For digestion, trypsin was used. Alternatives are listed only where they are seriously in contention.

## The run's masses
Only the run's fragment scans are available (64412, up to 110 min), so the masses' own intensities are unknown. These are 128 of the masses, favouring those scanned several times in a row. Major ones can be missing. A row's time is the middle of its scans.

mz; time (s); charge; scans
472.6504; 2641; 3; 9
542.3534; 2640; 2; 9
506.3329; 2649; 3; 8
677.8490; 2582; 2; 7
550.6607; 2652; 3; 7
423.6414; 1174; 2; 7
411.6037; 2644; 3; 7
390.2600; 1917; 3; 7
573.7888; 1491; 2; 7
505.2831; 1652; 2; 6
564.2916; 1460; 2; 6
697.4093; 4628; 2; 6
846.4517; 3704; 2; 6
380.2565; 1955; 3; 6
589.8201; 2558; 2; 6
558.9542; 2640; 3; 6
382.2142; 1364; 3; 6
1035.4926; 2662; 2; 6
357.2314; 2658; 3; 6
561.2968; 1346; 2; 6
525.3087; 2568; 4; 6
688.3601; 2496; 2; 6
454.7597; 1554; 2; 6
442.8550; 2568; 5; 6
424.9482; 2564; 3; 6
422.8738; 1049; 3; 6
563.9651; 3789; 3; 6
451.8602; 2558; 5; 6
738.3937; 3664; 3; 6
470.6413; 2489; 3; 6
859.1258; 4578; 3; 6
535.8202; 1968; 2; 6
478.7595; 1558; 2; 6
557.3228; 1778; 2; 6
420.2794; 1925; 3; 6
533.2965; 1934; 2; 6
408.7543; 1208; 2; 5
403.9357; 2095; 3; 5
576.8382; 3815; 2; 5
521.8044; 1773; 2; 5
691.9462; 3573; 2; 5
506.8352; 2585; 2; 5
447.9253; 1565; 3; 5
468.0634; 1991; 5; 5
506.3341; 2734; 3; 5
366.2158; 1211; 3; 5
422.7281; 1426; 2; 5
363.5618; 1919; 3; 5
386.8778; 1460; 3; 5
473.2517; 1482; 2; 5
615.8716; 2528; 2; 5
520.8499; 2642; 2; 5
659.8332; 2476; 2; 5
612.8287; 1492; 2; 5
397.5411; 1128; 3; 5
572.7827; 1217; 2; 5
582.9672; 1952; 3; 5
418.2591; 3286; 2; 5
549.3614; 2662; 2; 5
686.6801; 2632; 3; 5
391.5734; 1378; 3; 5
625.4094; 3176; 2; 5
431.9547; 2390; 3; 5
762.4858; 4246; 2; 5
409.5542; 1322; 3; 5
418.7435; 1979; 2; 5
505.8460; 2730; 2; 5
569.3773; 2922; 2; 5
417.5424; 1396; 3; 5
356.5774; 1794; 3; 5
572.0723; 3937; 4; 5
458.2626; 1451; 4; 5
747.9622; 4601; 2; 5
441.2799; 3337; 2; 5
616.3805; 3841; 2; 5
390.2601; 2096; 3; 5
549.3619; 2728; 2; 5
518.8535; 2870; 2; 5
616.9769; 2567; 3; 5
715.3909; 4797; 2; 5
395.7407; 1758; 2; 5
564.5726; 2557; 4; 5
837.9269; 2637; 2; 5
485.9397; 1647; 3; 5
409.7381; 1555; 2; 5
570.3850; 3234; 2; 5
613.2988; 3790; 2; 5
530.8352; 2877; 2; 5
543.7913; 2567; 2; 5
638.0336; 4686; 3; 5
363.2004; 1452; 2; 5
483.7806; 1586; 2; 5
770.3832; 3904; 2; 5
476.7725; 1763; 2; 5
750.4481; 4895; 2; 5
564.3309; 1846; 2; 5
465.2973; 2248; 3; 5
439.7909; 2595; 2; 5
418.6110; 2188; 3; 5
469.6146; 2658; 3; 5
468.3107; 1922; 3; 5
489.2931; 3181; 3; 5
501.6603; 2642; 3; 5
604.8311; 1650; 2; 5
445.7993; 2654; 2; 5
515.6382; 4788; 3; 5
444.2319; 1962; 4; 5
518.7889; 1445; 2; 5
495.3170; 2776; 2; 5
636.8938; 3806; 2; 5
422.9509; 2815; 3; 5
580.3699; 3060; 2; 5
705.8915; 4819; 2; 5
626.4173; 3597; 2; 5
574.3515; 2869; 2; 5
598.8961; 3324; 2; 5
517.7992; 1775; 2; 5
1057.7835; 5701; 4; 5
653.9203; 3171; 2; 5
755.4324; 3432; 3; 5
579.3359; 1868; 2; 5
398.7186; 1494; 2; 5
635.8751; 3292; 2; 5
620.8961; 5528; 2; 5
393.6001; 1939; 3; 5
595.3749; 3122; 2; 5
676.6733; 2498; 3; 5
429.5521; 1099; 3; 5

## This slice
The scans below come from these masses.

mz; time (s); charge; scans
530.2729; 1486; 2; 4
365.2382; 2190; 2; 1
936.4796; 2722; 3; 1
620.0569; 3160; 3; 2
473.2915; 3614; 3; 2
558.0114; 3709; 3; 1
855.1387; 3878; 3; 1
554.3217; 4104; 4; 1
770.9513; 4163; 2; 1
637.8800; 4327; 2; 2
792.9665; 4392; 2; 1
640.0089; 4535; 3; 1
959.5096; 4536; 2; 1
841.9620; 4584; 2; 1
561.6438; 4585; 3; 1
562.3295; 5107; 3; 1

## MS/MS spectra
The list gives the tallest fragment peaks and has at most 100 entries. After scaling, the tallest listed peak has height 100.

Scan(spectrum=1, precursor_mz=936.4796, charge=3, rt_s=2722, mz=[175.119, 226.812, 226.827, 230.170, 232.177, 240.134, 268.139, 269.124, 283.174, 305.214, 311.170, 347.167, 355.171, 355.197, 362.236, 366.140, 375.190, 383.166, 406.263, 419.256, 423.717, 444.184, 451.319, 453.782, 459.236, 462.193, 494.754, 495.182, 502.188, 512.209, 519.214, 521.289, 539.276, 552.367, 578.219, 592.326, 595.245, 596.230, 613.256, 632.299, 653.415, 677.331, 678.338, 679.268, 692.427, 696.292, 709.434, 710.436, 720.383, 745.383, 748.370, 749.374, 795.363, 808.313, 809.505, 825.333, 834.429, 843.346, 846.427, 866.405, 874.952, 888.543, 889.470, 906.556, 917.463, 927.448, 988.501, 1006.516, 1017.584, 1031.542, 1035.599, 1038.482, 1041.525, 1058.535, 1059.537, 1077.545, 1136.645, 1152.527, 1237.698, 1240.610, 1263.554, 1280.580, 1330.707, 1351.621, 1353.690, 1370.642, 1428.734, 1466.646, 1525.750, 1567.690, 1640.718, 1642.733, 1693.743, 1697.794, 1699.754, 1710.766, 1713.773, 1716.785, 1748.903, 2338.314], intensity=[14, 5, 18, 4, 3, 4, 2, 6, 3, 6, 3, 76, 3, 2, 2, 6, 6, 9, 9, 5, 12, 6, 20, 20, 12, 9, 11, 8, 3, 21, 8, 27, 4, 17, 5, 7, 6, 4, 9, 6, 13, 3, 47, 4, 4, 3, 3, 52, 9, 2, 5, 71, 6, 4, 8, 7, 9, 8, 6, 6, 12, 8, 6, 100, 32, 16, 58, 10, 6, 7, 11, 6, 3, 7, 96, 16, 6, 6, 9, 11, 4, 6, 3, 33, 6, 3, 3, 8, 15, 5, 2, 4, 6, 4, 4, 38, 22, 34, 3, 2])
Proposed sequence: [TMTpro]-NSGDAPAAAPGNNETTEPVGTTK[TMTpro] [confident, 99%]
Matched peaks: internal-APA at 240.134, internal-PGN at 269.124, intact tag at 305.214, internal-APAA at 311.170, internal-PVGT at 355.197, internal-PGNN at 383.166, b1 at 419.256, y1 at 451.319, y6^2 at 453.782, internal-PGNNE at 512.209, y2 at 552.367, internal-PGNNET at 613.256, y3 at 653.415, b4 at 678.338, y4-18 at 692.427, y4 at 710.436, b5 at 749.374, y5 at 809.505, b6 at 846.427, y14^2 at 874.952, y6-18 at 888.543, a7 at 889.470, y6 at 906.556, b7 at 917.463, b8 at 988.501, y7-18 at 1017.584, a9 at 1031.542, y7 at 1035.599, b9-18 at 1041.525, b9 at 1059.537, y8 at 1136.645, y9 at 1237.698, y14 at 1748.903

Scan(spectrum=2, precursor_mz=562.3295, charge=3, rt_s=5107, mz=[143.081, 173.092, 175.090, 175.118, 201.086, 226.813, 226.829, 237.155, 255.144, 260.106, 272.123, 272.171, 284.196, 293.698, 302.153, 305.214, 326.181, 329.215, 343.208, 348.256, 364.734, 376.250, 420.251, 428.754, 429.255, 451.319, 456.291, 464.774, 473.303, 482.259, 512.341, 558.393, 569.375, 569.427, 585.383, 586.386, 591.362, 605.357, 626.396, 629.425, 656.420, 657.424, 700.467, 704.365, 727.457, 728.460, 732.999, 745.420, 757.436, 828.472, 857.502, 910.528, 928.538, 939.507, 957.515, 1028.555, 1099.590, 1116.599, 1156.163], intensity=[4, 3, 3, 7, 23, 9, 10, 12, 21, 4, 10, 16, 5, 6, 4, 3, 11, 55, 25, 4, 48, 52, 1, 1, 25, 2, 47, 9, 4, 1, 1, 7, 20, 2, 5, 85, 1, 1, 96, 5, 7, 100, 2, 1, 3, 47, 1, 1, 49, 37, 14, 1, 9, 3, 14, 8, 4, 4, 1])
Proposed sequence: [TMTpro]-APLAAEAMGIIAPR [confident, 99%]
Matched peaks: internal-AA at 143.081, internal-AE-28 at 173.092, y1 at 175.118, internal-AE at 201.086, y2-17 at 255.144, internal-AMG at 260.106, internal-AAE at 272.123, y2 at 272.171, internal-GII at 284.196, internal-MGI at 302.153, intact tag at 305.214, y3-17 at 326.181, y3 at 343.208, a1 at 348.256, b1 at 376.250, y4 at 456.291, b2 at 473.303, internal-PLAAE at 482.259, a3 at 558.393, y5 at 569.375, b3 at 586.386, y6 at 626.396, a4 at 629.425, b4 at 657.424, a5 at 700.467, b5 at 728.460, y7 at 757.436, y8 at 828.472, b6 at 857.502, b7-18 at 910.528, b7 at 928.538, y9-18 at 939.507, y9 at 957.515, y10 at 1028.555, y11 at 1099.590, b9 at 1116.599

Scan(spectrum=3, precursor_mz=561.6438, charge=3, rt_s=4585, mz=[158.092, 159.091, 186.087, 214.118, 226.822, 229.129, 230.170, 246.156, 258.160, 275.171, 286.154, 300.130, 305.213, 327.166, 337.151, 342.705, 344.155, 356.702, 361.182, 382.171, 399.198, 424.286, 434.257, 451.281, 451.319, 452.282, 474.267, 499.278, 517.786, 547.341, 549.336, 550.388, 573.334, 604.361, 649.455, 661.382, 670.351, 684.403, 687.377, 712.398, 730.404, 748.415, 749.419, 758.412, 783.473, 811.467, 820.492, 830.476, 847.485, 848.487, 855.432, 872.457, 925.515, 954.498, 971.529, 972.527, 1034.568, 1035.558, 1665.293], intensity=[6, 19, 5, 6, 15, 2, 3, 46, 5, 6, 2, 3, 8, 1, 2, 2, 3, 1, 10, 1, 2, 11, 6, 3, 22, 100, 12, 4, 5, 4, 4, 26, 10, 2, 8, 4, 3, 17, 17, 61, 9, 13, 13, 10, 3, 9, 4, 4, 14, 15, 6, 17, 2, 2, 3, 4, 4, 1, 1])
Proposed sequence: [TMTpro]-FPYVNANVIDAR [confident, 99%]
Matched peaks: y1-17 at 158.092, internal-NA at 186.087, internal-VN at 214.118, y2-17 at 229.129, y2 at 246.156, internal-NAN at 300.130, intact tag at 305.213, y3-17 at 344.155, y3 at 361.182, internal-VNAN at 399.198, a1 at 424.286, b1 at 452.282, y4 at 474.267, b2 at 549.336, y5 at 573.334, y6-17 at 670.351, a3 at 684.403, y6 at 687.377, b3 at 712.398, y7 at 758.412, a4 at 783.473, b4 at 811.467, y8-17 at 855.432, y8 at 872.457, b5 at 925.515, y9-17 at 954.498, y9 at 971.529, y9+i at 972.527
Probably mixed in: [TMTpro]-EIGGSVWVVK[TMTpro], charge 3, m/z 561.34; its peaks: y1 at 451.319, b2 at 547.341, y2 at 550.388, b3 at 604.361, y3 at 649.455, b4 at 661.382, b5 at 748.415, b6 at 847.485

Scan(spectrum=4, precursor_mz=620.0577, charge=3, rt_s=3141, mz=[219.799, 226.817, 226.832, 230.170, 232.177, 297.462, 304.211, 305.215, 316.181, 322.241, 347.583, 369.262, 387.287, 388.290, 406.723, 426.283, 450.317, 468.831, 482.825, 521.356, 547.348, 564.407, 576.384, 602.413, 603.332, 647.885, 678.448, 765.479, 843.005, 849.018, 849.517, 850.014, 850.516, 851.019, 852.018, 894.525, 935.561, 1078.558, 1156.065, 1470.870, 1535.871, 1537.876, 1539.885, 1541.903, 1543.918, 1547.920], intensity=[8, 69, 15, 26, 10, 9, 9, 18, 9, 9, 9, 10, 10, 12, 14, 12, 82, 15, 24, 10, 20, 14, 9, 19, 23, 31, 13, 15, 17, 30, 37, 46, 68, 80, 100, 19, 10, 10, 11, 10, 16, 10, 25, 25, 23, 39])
Proposed sequence: [TMTpro]-K[TMTpro]NLESNLK[TMTpro] [fairly confident, 90%]
Matched peaks: intact tag at 305.215, b1^2 at 369.262, b2^2 at 426.283, b3^2 at 482.825, b4^2 at 547.348, y2 at 564.407, b6^2 at 647.885, y3 at 678.448, y4 at 765.479, y5 at 894.525

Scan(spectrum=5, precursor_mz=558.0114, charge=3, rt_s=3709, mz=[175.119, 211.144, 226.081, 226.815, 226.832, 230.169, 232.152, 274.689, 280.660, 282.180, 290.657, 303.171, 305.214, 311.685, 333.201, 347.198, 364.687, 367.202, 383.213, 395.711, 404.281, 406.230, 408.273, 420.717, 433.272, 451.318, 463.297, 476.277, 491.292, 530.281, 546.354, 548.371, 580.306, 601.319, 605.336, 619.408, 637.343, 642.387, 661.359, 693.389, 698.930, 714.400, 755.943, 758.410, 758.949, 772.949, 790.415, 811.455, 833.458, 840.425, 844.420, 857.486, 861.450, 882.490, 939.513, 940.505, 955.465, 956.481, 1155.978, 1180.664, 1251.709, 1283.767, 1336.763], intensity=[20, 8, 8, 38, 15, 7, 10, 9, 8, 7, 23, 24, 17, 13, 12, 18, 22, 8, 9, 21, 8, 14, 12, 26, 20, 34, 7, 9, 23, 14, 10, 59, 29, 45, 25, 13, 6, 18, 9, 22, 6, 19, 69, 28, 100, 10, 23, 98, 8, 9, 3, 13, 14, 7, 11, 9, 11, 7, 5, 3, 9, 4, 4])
Proposed sequence: [TMTpro]-VAALRVPGGASLTR [fairly confident, 90%]
Matched peaks: y1 at 175.119, intact tag at 305.214, b1 at 404.281, b5^2 at 408.273, y4 at 476.277, b3 at 546.354, b11^2 at 642.387, y7 at 661.359, b12^2 at 698.930, y8 at 758.410, y9 at 857.486, y12-17 at 1180.664, y13-17 at 1251.709, b11 at 1283.767
Probably mixed in: [TMTpro]-WNQGAPLAFHAR, charge 3, m/z 557.97; its peaks: y3 at 383.213, y4 at 530.281, y5 at 601.319, b2 at 605.336, y6 at 714.400, b4 at 790.415, y7 at 811.455, b5 at 861.450, y8 at 882.490, y9 at 939.513

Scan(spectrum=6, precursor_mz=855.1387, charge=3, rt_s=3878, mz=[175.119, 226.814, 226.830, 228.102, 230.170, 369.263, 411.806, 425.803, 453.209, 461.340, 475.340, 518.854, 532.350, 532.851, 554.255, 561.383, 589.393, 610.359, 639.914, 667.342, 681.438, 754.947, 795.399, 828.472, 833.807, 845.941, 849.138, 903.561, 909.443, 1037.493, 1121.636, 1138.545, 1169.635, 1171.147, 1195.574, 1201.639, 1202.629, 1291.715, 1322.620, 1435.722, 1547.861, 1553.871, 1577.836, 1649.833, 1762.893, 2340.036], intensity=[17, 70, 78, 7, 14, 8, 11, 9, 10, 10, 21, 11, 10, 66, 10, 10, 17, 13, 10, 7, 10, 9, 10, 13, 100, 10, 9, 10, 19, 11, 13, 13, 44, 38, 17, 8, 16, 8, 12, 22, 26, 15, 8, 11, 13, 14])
Proposed sequence: [TMTpro]-K[TMTpro]LVDITM[Oxidation]TQNQITYDR [confident, 99%]
Matched peaks: y1 at 175.119, b1^2 at 369.263, b2^2 at 425.803, y3 at 453.209, b3^2 at 475.340, b4^2 at 532.851, y4 at 554.255, b5^2 at 589.393, b6^2 at 639.914, y5 at 667.342, b8-18^2 at 754.947, y6 at 795.399, precursor-64^3 at 833.807, precursor-18^3 at 849.138, y7 at 909.443, y8 at 1037.493, y9 at 1138.545, y12-64 at 1435.722, y15-64 at 1762.893

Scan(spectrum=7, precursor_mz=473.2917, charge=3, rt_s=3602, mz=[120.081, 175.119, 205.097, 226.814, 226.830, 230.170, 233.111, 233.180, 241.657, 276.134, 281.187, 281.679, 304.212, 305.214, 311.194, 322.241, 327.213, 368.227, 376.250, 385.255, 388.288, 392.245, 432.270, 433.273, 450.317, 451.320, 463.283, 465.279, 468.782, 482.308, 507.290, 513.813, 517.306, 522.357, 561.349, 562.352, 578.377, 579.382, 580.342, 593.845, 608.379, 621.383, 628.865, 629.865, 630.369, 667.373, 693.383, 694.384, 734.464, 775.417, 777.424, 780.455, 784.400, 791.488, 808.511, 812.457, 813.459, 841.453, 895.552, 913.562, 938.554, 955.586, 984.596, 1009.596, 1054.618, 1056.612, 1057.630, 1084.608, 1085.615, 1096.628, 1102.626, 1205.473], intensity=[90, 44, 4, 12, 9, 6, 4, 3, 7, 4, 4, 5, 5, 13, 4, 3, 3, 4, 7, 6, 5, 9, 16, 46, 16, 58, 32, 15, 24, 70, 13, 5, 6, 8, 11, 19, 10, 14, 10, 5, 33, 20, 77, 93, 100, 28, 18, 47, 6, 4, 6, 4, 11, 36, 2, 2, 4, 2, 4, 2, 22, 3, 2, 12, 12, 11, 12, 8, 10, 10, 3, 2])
Proposed sequence: [TMTpro]-SAFGIRPPLR [confident, 99%]
Matched peaks: imm F at 120.081, y1 at 175.119, y4^2 at 241.657, internal-AFG at 276.134, intact tag at 305.214, y5-17^2 at 311.194, internal-GIR at 327.213, y3-17 at 368.227, y6^2 at 376.250, y3 at 385.255, b1 at 392.245, b2 at 463.283, y4-17 at 465.279, b6^2 at 468.782, y4 at 482.308, y9^2 at 513.813, b7^2 at 517.306, y5-17 at 621.383, b4 at 667.373, y6-17 at 734.464, b5 at 780.455, y7-17 at 791.488, y7 at 808.511, y8-17 at 938.554, y8 at 955.586, y9-17 at 1009.596

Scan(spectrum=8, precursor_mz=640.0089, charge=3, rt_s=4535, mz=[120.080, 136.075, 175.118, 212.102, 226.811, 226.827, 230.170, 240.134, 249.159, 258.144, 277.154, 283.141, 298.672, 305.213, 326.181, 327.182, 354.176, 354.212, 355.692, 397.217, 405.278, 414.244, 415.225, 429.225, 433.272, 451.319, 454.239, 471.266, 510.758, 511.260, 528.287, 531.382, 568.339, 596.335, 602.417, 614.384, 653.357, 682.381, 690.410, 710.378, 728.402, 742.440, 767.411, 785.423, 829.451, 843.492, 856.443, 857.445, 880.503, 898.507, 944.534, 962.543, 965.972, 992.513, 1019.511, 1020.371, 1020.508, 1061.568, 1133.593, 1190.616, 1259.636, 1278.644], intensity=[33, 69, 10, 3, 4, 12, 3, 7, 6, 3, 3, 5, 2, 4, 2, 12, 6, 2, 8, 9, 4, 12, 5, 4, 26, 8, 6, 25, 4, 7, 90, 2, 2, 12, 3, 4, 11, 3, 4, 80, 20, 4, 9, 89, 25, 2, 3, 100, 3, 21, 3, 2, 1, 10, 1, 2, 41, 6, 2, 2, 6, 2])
Proposed sequence: [TMTpro]-QYGGFYLGSIGGPAAR [confident, 99%]
Matched peaks: imm F at 120.080, imm Y at 136.075, y1 at 175.118, internal-GGP at 212.102, internal-PAA at 240.134, internal-YL-28 at 249.159, internal-LGS at 258.144, internal-YL at 277.154, internal-GGPA at 283.141, intact tag at 305.213, y4-17 at 397.217, a1 at 405.278, y4 at 414.244, b1 at 433.272, y5-17 at 454.239, y5 at 471.266, y6-17 at 511.260, y6 at 528.287, a2 at 568.339, b2 at 596.335, b3 at 653.357, a4 at 682.381, b4 at 710.378, y8 at 728.402, y9-18 at 767.411, y9 at 785.423, a5 at 829.451, b5 at 857.445, y10-18 at 880.503, y10 at 898.507, a6 at 992.513, b6 at 1020.508, y11 at 1061.568, b7 at 1133.593, b8 at 1190.616, b9-18 at 1259.636

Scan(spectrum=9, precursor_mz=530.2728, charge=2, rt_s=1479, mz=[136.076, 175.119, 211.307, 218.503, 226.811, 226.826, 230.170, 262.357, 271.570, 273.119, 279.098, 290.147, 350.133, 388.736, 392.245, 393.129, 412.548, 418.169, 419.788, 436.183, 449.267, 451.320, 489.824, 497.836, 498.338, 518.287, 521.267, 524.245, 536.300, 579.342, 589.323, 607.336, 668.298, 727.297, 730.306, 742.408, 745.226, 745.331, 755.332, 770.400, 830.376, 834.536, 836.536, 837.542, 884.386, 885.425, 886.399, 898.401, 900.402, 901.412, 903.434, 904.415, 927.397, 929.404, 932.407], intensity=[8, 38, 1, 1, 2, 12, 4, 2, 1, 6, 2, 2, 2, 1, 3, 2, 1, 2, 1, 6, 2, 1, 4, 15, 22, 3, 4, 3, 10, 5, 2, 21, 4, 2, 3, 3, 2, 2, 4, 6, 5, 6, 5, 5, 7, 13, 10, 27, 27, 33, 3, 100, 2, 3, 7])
Proposed sequence: [TMTpro]-SGSAYDR [confident, 99%]
Matched peaks: imm Y at 136.076, y1 at 175.119, y2-17 at 273.119, y2 at 290.147, internal-AYD at 350.133, b1 at 392.245, y3-17 at 436.183, b2 at 449.267, b3-18 at 518.287, precursor-18^2 at 521.267, y4 at 524.245, b3 at 536.300, a4 at 579.342, b4-18 at 589.323, b4 at 607.336, y6 at 668.298, a5 at 742.408, b5 at 770.400, b6 at 885.425

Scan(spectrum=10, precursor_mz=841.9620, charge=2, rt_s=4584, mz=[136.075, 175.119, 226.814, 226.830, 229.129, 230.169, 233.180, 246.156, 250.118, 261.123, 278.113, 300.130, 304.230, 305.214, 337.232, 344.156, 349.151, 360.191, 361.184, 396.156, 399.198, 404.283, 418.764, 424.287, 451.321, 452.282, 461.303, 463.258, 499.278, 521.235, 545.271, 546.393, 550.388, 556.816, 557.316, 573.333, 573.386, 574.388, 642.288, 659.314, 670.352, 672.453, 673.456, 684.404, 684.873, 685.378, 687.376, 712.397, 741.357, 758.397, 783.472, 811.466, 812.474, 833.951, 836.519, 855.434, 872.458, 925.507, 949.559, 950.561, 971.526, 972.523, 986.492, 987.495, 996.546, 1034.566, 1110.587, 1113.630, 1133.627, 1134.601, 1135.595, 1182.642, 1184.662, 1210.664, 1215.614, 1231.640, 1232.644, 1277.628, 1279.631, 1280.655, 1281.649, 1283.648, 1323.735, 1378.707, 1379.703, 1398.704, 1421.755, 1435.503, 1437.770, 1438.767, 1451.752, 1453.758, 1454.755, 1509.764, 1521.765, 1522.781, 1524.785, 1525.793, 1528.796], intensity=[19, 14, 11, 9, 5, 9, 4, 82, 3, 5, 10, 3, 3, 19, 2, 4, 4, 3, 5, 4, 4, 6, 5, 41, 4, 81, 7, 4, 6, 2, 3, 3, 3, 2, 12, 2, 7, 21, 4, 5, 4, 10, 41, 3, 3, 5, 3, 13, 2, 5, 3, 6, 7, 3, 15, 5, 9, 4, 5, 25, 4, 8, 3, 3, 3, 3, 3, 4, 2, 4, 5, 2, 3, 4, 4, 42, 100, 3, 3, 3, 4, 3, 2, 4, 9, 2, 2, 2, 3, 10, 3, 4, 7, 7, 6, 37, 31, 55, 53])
The same neutral mass as scan 3, in a different charge state and at about the same time. Recurring here: that scan's b4, b5, y2, y3, y5, y6, y8 and y9.
Proposed sequence: [TMTpro]-FPYVNANVIDAR [confident, 99%]
Matched peaks: imm Y at 136.075, y1 at 175.119, y2-17 at 229.129, y2 at 246.156, internal-NAN at 300.130, intact tag at 305.214, y3-17 at 344.156, internal-PYV at 360.191, y3 at 361.184, internal-VNAN at 399.198, a1 at 424.287, b1 at 452.282, internal-PYVNA at 545.271, y5 at 573.333, internal-PYVNAN at 659.314, y6-17 at 670.352, a3 at 684.404, y6 at 687.376, b3 at 712.397, a4 at 783.472, b4 at 811.466, y8-17 at 855.434, y8 at 872.458, b5 at 925.507, y9 at 971.526, b6 at 996.546, b7 at 1110.587, y11 at 1231.640, b10 at 1437.770

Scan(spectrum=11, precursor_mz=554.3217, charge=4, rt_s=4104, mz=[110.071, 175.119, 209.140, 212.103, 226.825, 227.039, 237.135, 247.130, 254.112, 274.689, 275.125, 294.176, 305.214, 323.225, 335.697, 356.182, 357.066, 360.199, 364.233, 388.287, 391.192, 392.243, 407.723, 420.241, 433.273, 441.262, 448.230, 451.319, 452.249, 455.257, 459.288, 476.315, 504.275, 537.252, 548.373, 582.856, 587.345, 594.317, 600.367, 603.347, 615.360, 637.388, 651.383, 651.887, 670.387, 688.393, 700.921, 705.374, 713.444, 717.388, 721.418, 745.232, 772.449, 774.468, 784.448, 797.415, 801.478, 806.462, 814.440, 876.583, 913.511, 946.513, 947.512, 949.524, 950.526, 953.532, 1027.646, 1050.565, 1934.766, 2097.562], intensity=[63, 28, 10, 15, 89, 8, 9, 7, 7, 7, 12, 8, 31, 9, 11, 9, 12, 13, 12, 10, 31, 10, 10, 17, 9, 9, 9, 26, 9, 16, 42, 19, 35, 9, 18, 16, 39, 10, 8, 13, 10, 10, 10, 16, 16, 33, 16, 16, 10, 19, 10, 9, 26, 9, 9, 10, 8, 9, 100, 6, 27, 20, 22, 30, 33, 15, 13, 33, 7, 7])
Proposed sequence: [TMTpro]-PGQTLLLHHVPNVLSER [confident, 99%]
Matched peaks: imm H at 110.071, y1 at 175.119, internal-HV-28 at 209.140, internal-PN at 212.103, internal-HV at 237.135, internal-HH-28 at 247.130, internal-HH at 275.125, intact tag at 305.214, internal-LLH at 364.233, y3 at 391.192, y7^2 at 407.723, internal-HVPN at 448.230, b2 at 459.288, y4 at 504.275, b8^2 at 582.856, b3 at 587.345, y10^2 at 594.317, y5 at 603.347, b9^2 at 651.383, b9^2+i at 651.887, b4-18 at 670.387, b4 at 688.393, b10^2 at 700.921, y6 at 717.388, b5-17 at 784.448, y7-17 at 797.415, b5 at 801.478, b12^2 at 806.462, y7 at 814.440, y8 at 913.511, b7 at 1027.646, y9 at 1050.565

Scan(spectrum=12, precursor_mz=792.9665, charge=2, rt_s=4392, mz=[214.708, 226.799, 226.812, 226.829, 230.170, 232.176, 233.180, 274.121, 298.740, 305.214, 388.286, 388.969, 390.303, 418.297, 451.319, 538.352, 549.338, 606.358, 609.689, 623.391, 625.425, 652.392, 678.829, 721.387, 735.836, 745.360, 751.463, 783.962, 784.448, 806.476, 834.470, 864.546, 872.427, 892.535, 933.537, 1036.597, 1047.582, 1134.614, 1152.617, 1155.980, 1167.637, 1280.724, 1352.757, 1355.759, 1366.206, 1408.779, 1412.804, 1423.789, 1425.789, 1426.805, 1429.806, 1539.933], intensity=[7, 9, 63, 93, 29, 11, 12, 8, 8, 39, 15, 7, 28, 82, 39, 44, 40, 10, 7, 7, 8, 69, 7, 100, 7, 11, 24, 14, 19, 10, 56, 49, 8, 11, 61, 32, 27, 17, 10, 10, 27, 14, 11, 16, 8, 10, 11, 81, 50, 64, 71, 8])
Proposed sequence: [TMTpro]-LMGDLVNSK[TMTpro] [confident, 99%]
Matched peaks: intact tag at 305.214, a1 at 390.303, b1 at 418.297, y1 at 451.319, y2 at 538.352, b2 at 549.338, b3 at 606.358, y3 at 652.392, b4 at 721.387, y4 at 751.463, precursor-18^2 at 783.962, precursor-17^2 at 784.448, a5 at 806.476, b5 at 834.470, y5 at 864.546, b6 at 933.537, y7 at 1036.597, b7 at 1047.582, b8 at 1134.614, y8 at 1167.637

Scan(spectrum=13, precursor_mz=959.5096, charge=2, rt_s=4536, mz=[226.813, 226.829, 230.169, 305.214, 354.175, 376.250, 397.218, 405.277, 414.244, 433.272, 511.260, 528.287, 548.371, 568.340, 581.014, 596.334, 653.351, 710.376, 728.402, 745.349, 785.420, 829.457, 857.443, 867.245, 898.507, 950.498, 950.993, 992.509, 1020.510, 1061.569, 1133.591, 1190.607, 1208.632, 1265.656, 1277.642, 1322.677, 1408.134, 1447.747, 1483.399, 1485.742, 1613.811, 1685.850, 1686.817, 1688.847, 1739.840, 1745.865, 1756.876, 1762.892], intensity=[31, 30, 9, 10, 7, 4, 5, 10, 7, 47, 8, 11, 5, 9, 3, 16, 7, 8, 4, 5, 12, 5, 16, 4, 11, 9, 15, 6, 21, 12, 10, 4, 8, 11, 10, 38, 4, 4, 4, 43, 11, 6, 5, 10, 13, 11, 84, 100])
The same neutral mass as scan 8, in a different charge state and at about the same time. The peaks in common include scan 8's b7, b8, y4, y6, y8, y9, y10 and y11.
Proposed sequence: [TMTpro]-QYGGFYLGSIGGPAAR [confident, 99%]
Matched peaks: intact tag at 305.214, y4-17 at 397.218, a1 at 405.277, y4 at 414.244, b1 at 433.272, y6-17 at 511.260, y6 at 528.287, a2 at 568.340, b2 at 596.334, b3 at 653.351, b4 at 710.376, y8 at 728.402, y9 at 785.420, b5 at 857.443, y10 at 898.507, precursor-18^2 at 950.498, precursor-17^2 at 950.993, a6 at 992.509, b6 at 1020.510, y11 at 1061.569, b7 at 1133.591, b8 at 1190.607, y12 at 1208.632, y13 at 1265.656, b9 at 1277.642, y14 at 1322.677, b11 at 1447.747, y15 at 1485.742

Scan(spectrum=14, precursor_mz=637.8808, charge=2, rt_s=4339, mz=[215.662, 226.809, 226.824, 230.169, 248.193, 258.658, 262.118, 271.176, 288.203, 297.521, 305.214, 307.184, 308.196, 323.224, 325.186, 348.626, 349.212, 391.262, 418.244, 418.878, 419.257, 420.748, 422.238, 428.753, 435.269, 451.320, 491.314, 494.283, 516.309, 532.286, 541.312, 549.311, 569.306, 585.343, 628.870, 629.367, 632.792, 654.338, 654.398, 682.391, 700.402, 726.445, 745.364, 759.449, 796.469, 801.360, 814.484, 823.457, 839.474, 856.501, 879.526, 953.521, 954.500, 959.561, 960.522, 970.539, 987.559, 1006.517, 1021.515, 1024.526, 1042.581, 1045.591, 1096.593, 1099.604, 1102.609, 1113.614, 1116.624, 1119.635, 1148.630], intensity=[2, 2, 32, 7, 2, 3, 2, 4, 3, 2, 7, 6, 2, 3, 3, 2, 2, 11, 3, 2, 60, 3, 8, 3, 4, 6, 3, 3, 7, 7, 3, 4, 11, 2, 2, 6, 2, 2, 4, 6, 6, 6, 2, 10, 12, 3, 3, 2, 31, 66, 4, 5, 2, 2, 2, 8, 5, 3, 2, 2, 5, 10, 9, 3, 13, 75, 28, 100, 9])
Proposed sequence: [TMTpro]-NPPLNFLR [leaning, 80%]; or something else [doubtful, 20%]
Matched peaks: y2-17 at 271.176, y2 at 288.203, intact tag at 305.214, internal-PPL at 308.196, internal-PLN at 325.186, a1 at 391.262, y3-17 at 418.244, b1 at 419.257, internal-PPLN at 422.238, y7^2 at 428.753, y3 at 435.269, b2 at 516.309, y4-17 at 532.286, y4 at 549.311, internal-PPLNF at 569.306, precursor-18^2 at 628.870, precursor-17^2 at 629.367, internal-PPLNFL at 682.391, b4 at 726.445, y6 at 759.449, b5-17 at 823.457, y7-17 at 839.474, y7 at 856.501, a6 at 959.561, b6 at 987.559

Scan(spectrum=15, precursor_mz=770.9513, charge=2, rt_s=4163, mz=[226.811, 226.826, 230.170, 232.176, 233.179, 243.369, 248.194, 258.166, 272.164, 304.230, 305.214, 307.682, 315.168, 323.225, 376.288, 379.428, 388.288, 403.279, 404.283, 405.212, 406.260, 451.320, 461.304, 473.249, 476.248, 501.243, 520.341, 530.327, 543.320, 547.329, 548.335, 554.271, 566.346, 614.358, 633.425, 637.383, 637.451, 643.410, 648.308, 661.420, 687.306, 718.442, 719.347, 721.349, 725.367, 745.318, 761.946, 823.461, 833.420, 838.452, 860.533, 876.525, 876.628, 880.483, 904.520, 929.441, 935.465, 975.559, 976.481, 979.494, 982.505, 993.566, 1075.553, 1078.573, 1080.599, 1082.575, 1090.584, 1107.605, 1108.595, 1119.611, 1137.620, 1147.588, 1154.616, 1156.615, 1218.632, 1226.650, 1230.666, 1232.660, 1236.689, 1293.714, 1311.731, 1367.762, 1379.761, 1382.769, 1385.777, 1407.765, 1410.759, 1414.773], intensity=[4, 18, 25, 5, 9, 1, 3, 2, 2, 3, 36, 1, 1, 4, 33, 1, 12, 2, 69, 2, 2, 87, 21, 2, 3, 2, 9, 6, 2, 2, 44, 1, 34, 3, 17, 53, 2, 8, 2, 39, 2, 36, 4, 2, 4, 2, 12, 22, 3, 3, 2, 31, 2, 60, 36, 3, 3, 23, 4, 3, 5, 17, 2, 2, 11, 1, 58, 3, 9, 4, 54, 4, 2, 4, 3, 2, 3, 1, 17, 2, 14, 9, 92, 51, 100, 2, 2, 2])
Proposed sequence: [TMTpro]-VGSLGWAN[Deamidated]K[TMTpro] [confident, 99%]
Matched peaks: intact tag at 305.214, internal-GSLG at 315.168, a1 at 376.288, b1 at 404.283, y1 at 451.320, b2 at 461.304, a3 at 520.341, b3-18 at 530.327, b3 at 548.335, y2 at 566.346, a4 at 633.425, y3 at 637.383, b4-18 at 643.410, b4 at 661.420, b5 at 718.442, precursor-18^2 at 761.946, y4 at 823.461, a6 at 876.525, y5 at 880.483, b6 at 904.520, b7 at 975.559, y6 at 993.566, y7 at 1080.599, b8 at 1090.584, y8-18 at 1119.611, y8 at 1137.620

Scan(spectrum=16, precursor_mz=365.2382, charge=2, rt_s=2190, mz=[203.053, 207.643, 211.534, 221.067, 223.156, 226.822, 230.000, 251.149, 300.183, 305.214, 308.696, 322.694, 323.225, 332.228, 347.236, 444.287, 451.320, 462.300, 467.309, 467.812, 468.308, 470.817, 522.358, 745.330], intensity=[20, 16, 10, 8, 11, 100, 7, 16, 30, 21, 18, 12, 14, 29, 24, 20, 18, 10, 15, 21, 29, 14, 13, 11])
Proposed sequence: no confident match

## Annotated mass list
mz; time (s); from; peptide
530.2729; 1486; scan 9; [TMTpro]-SGSAYDR
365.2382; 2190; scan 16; unknown
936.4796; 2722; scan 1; [TMTpro]-NSGDAPAAAPGNNETTEPVGTTK[TMTpro]
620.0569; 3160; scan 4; [TMTpro]-K[TMTpro]NLESNLK[TMTpro]
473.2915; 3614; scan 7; [TMTpro]-SAFGIRPPLR
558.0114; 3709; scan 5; [TMTpro]-VAALRVPGGASLTR
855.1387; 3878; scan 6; [TMTpro]-K[TMTpro]LVDITM[Oxidation]TQNQITYDR
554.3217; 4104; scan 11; [TMTpro]-PGQTLLLHHVPNVLSER
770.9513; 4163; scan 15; [TMTpro]-VGSLGWAN[Deamidated]K[TMTpro]
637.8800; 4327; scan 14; [TMTpro]-NPPLNFLR (uncertain)
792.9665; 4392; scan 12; [TMTpro]-LMGDLVNSK[TMTpro]
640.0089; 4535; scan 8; [TMTpro]-QYGGFYLGSIGGPAAR
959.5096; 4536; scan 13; [TMTpro]-QYGGFYLGSIGGPAAR
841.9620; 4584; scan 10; [TMTpro]-FPYVNANVIDAR
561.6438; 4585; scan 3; [TMTpro]-FPYVNANVIDAR
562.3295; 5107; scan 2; [TMTpro]-APLAAEAMGIIAPR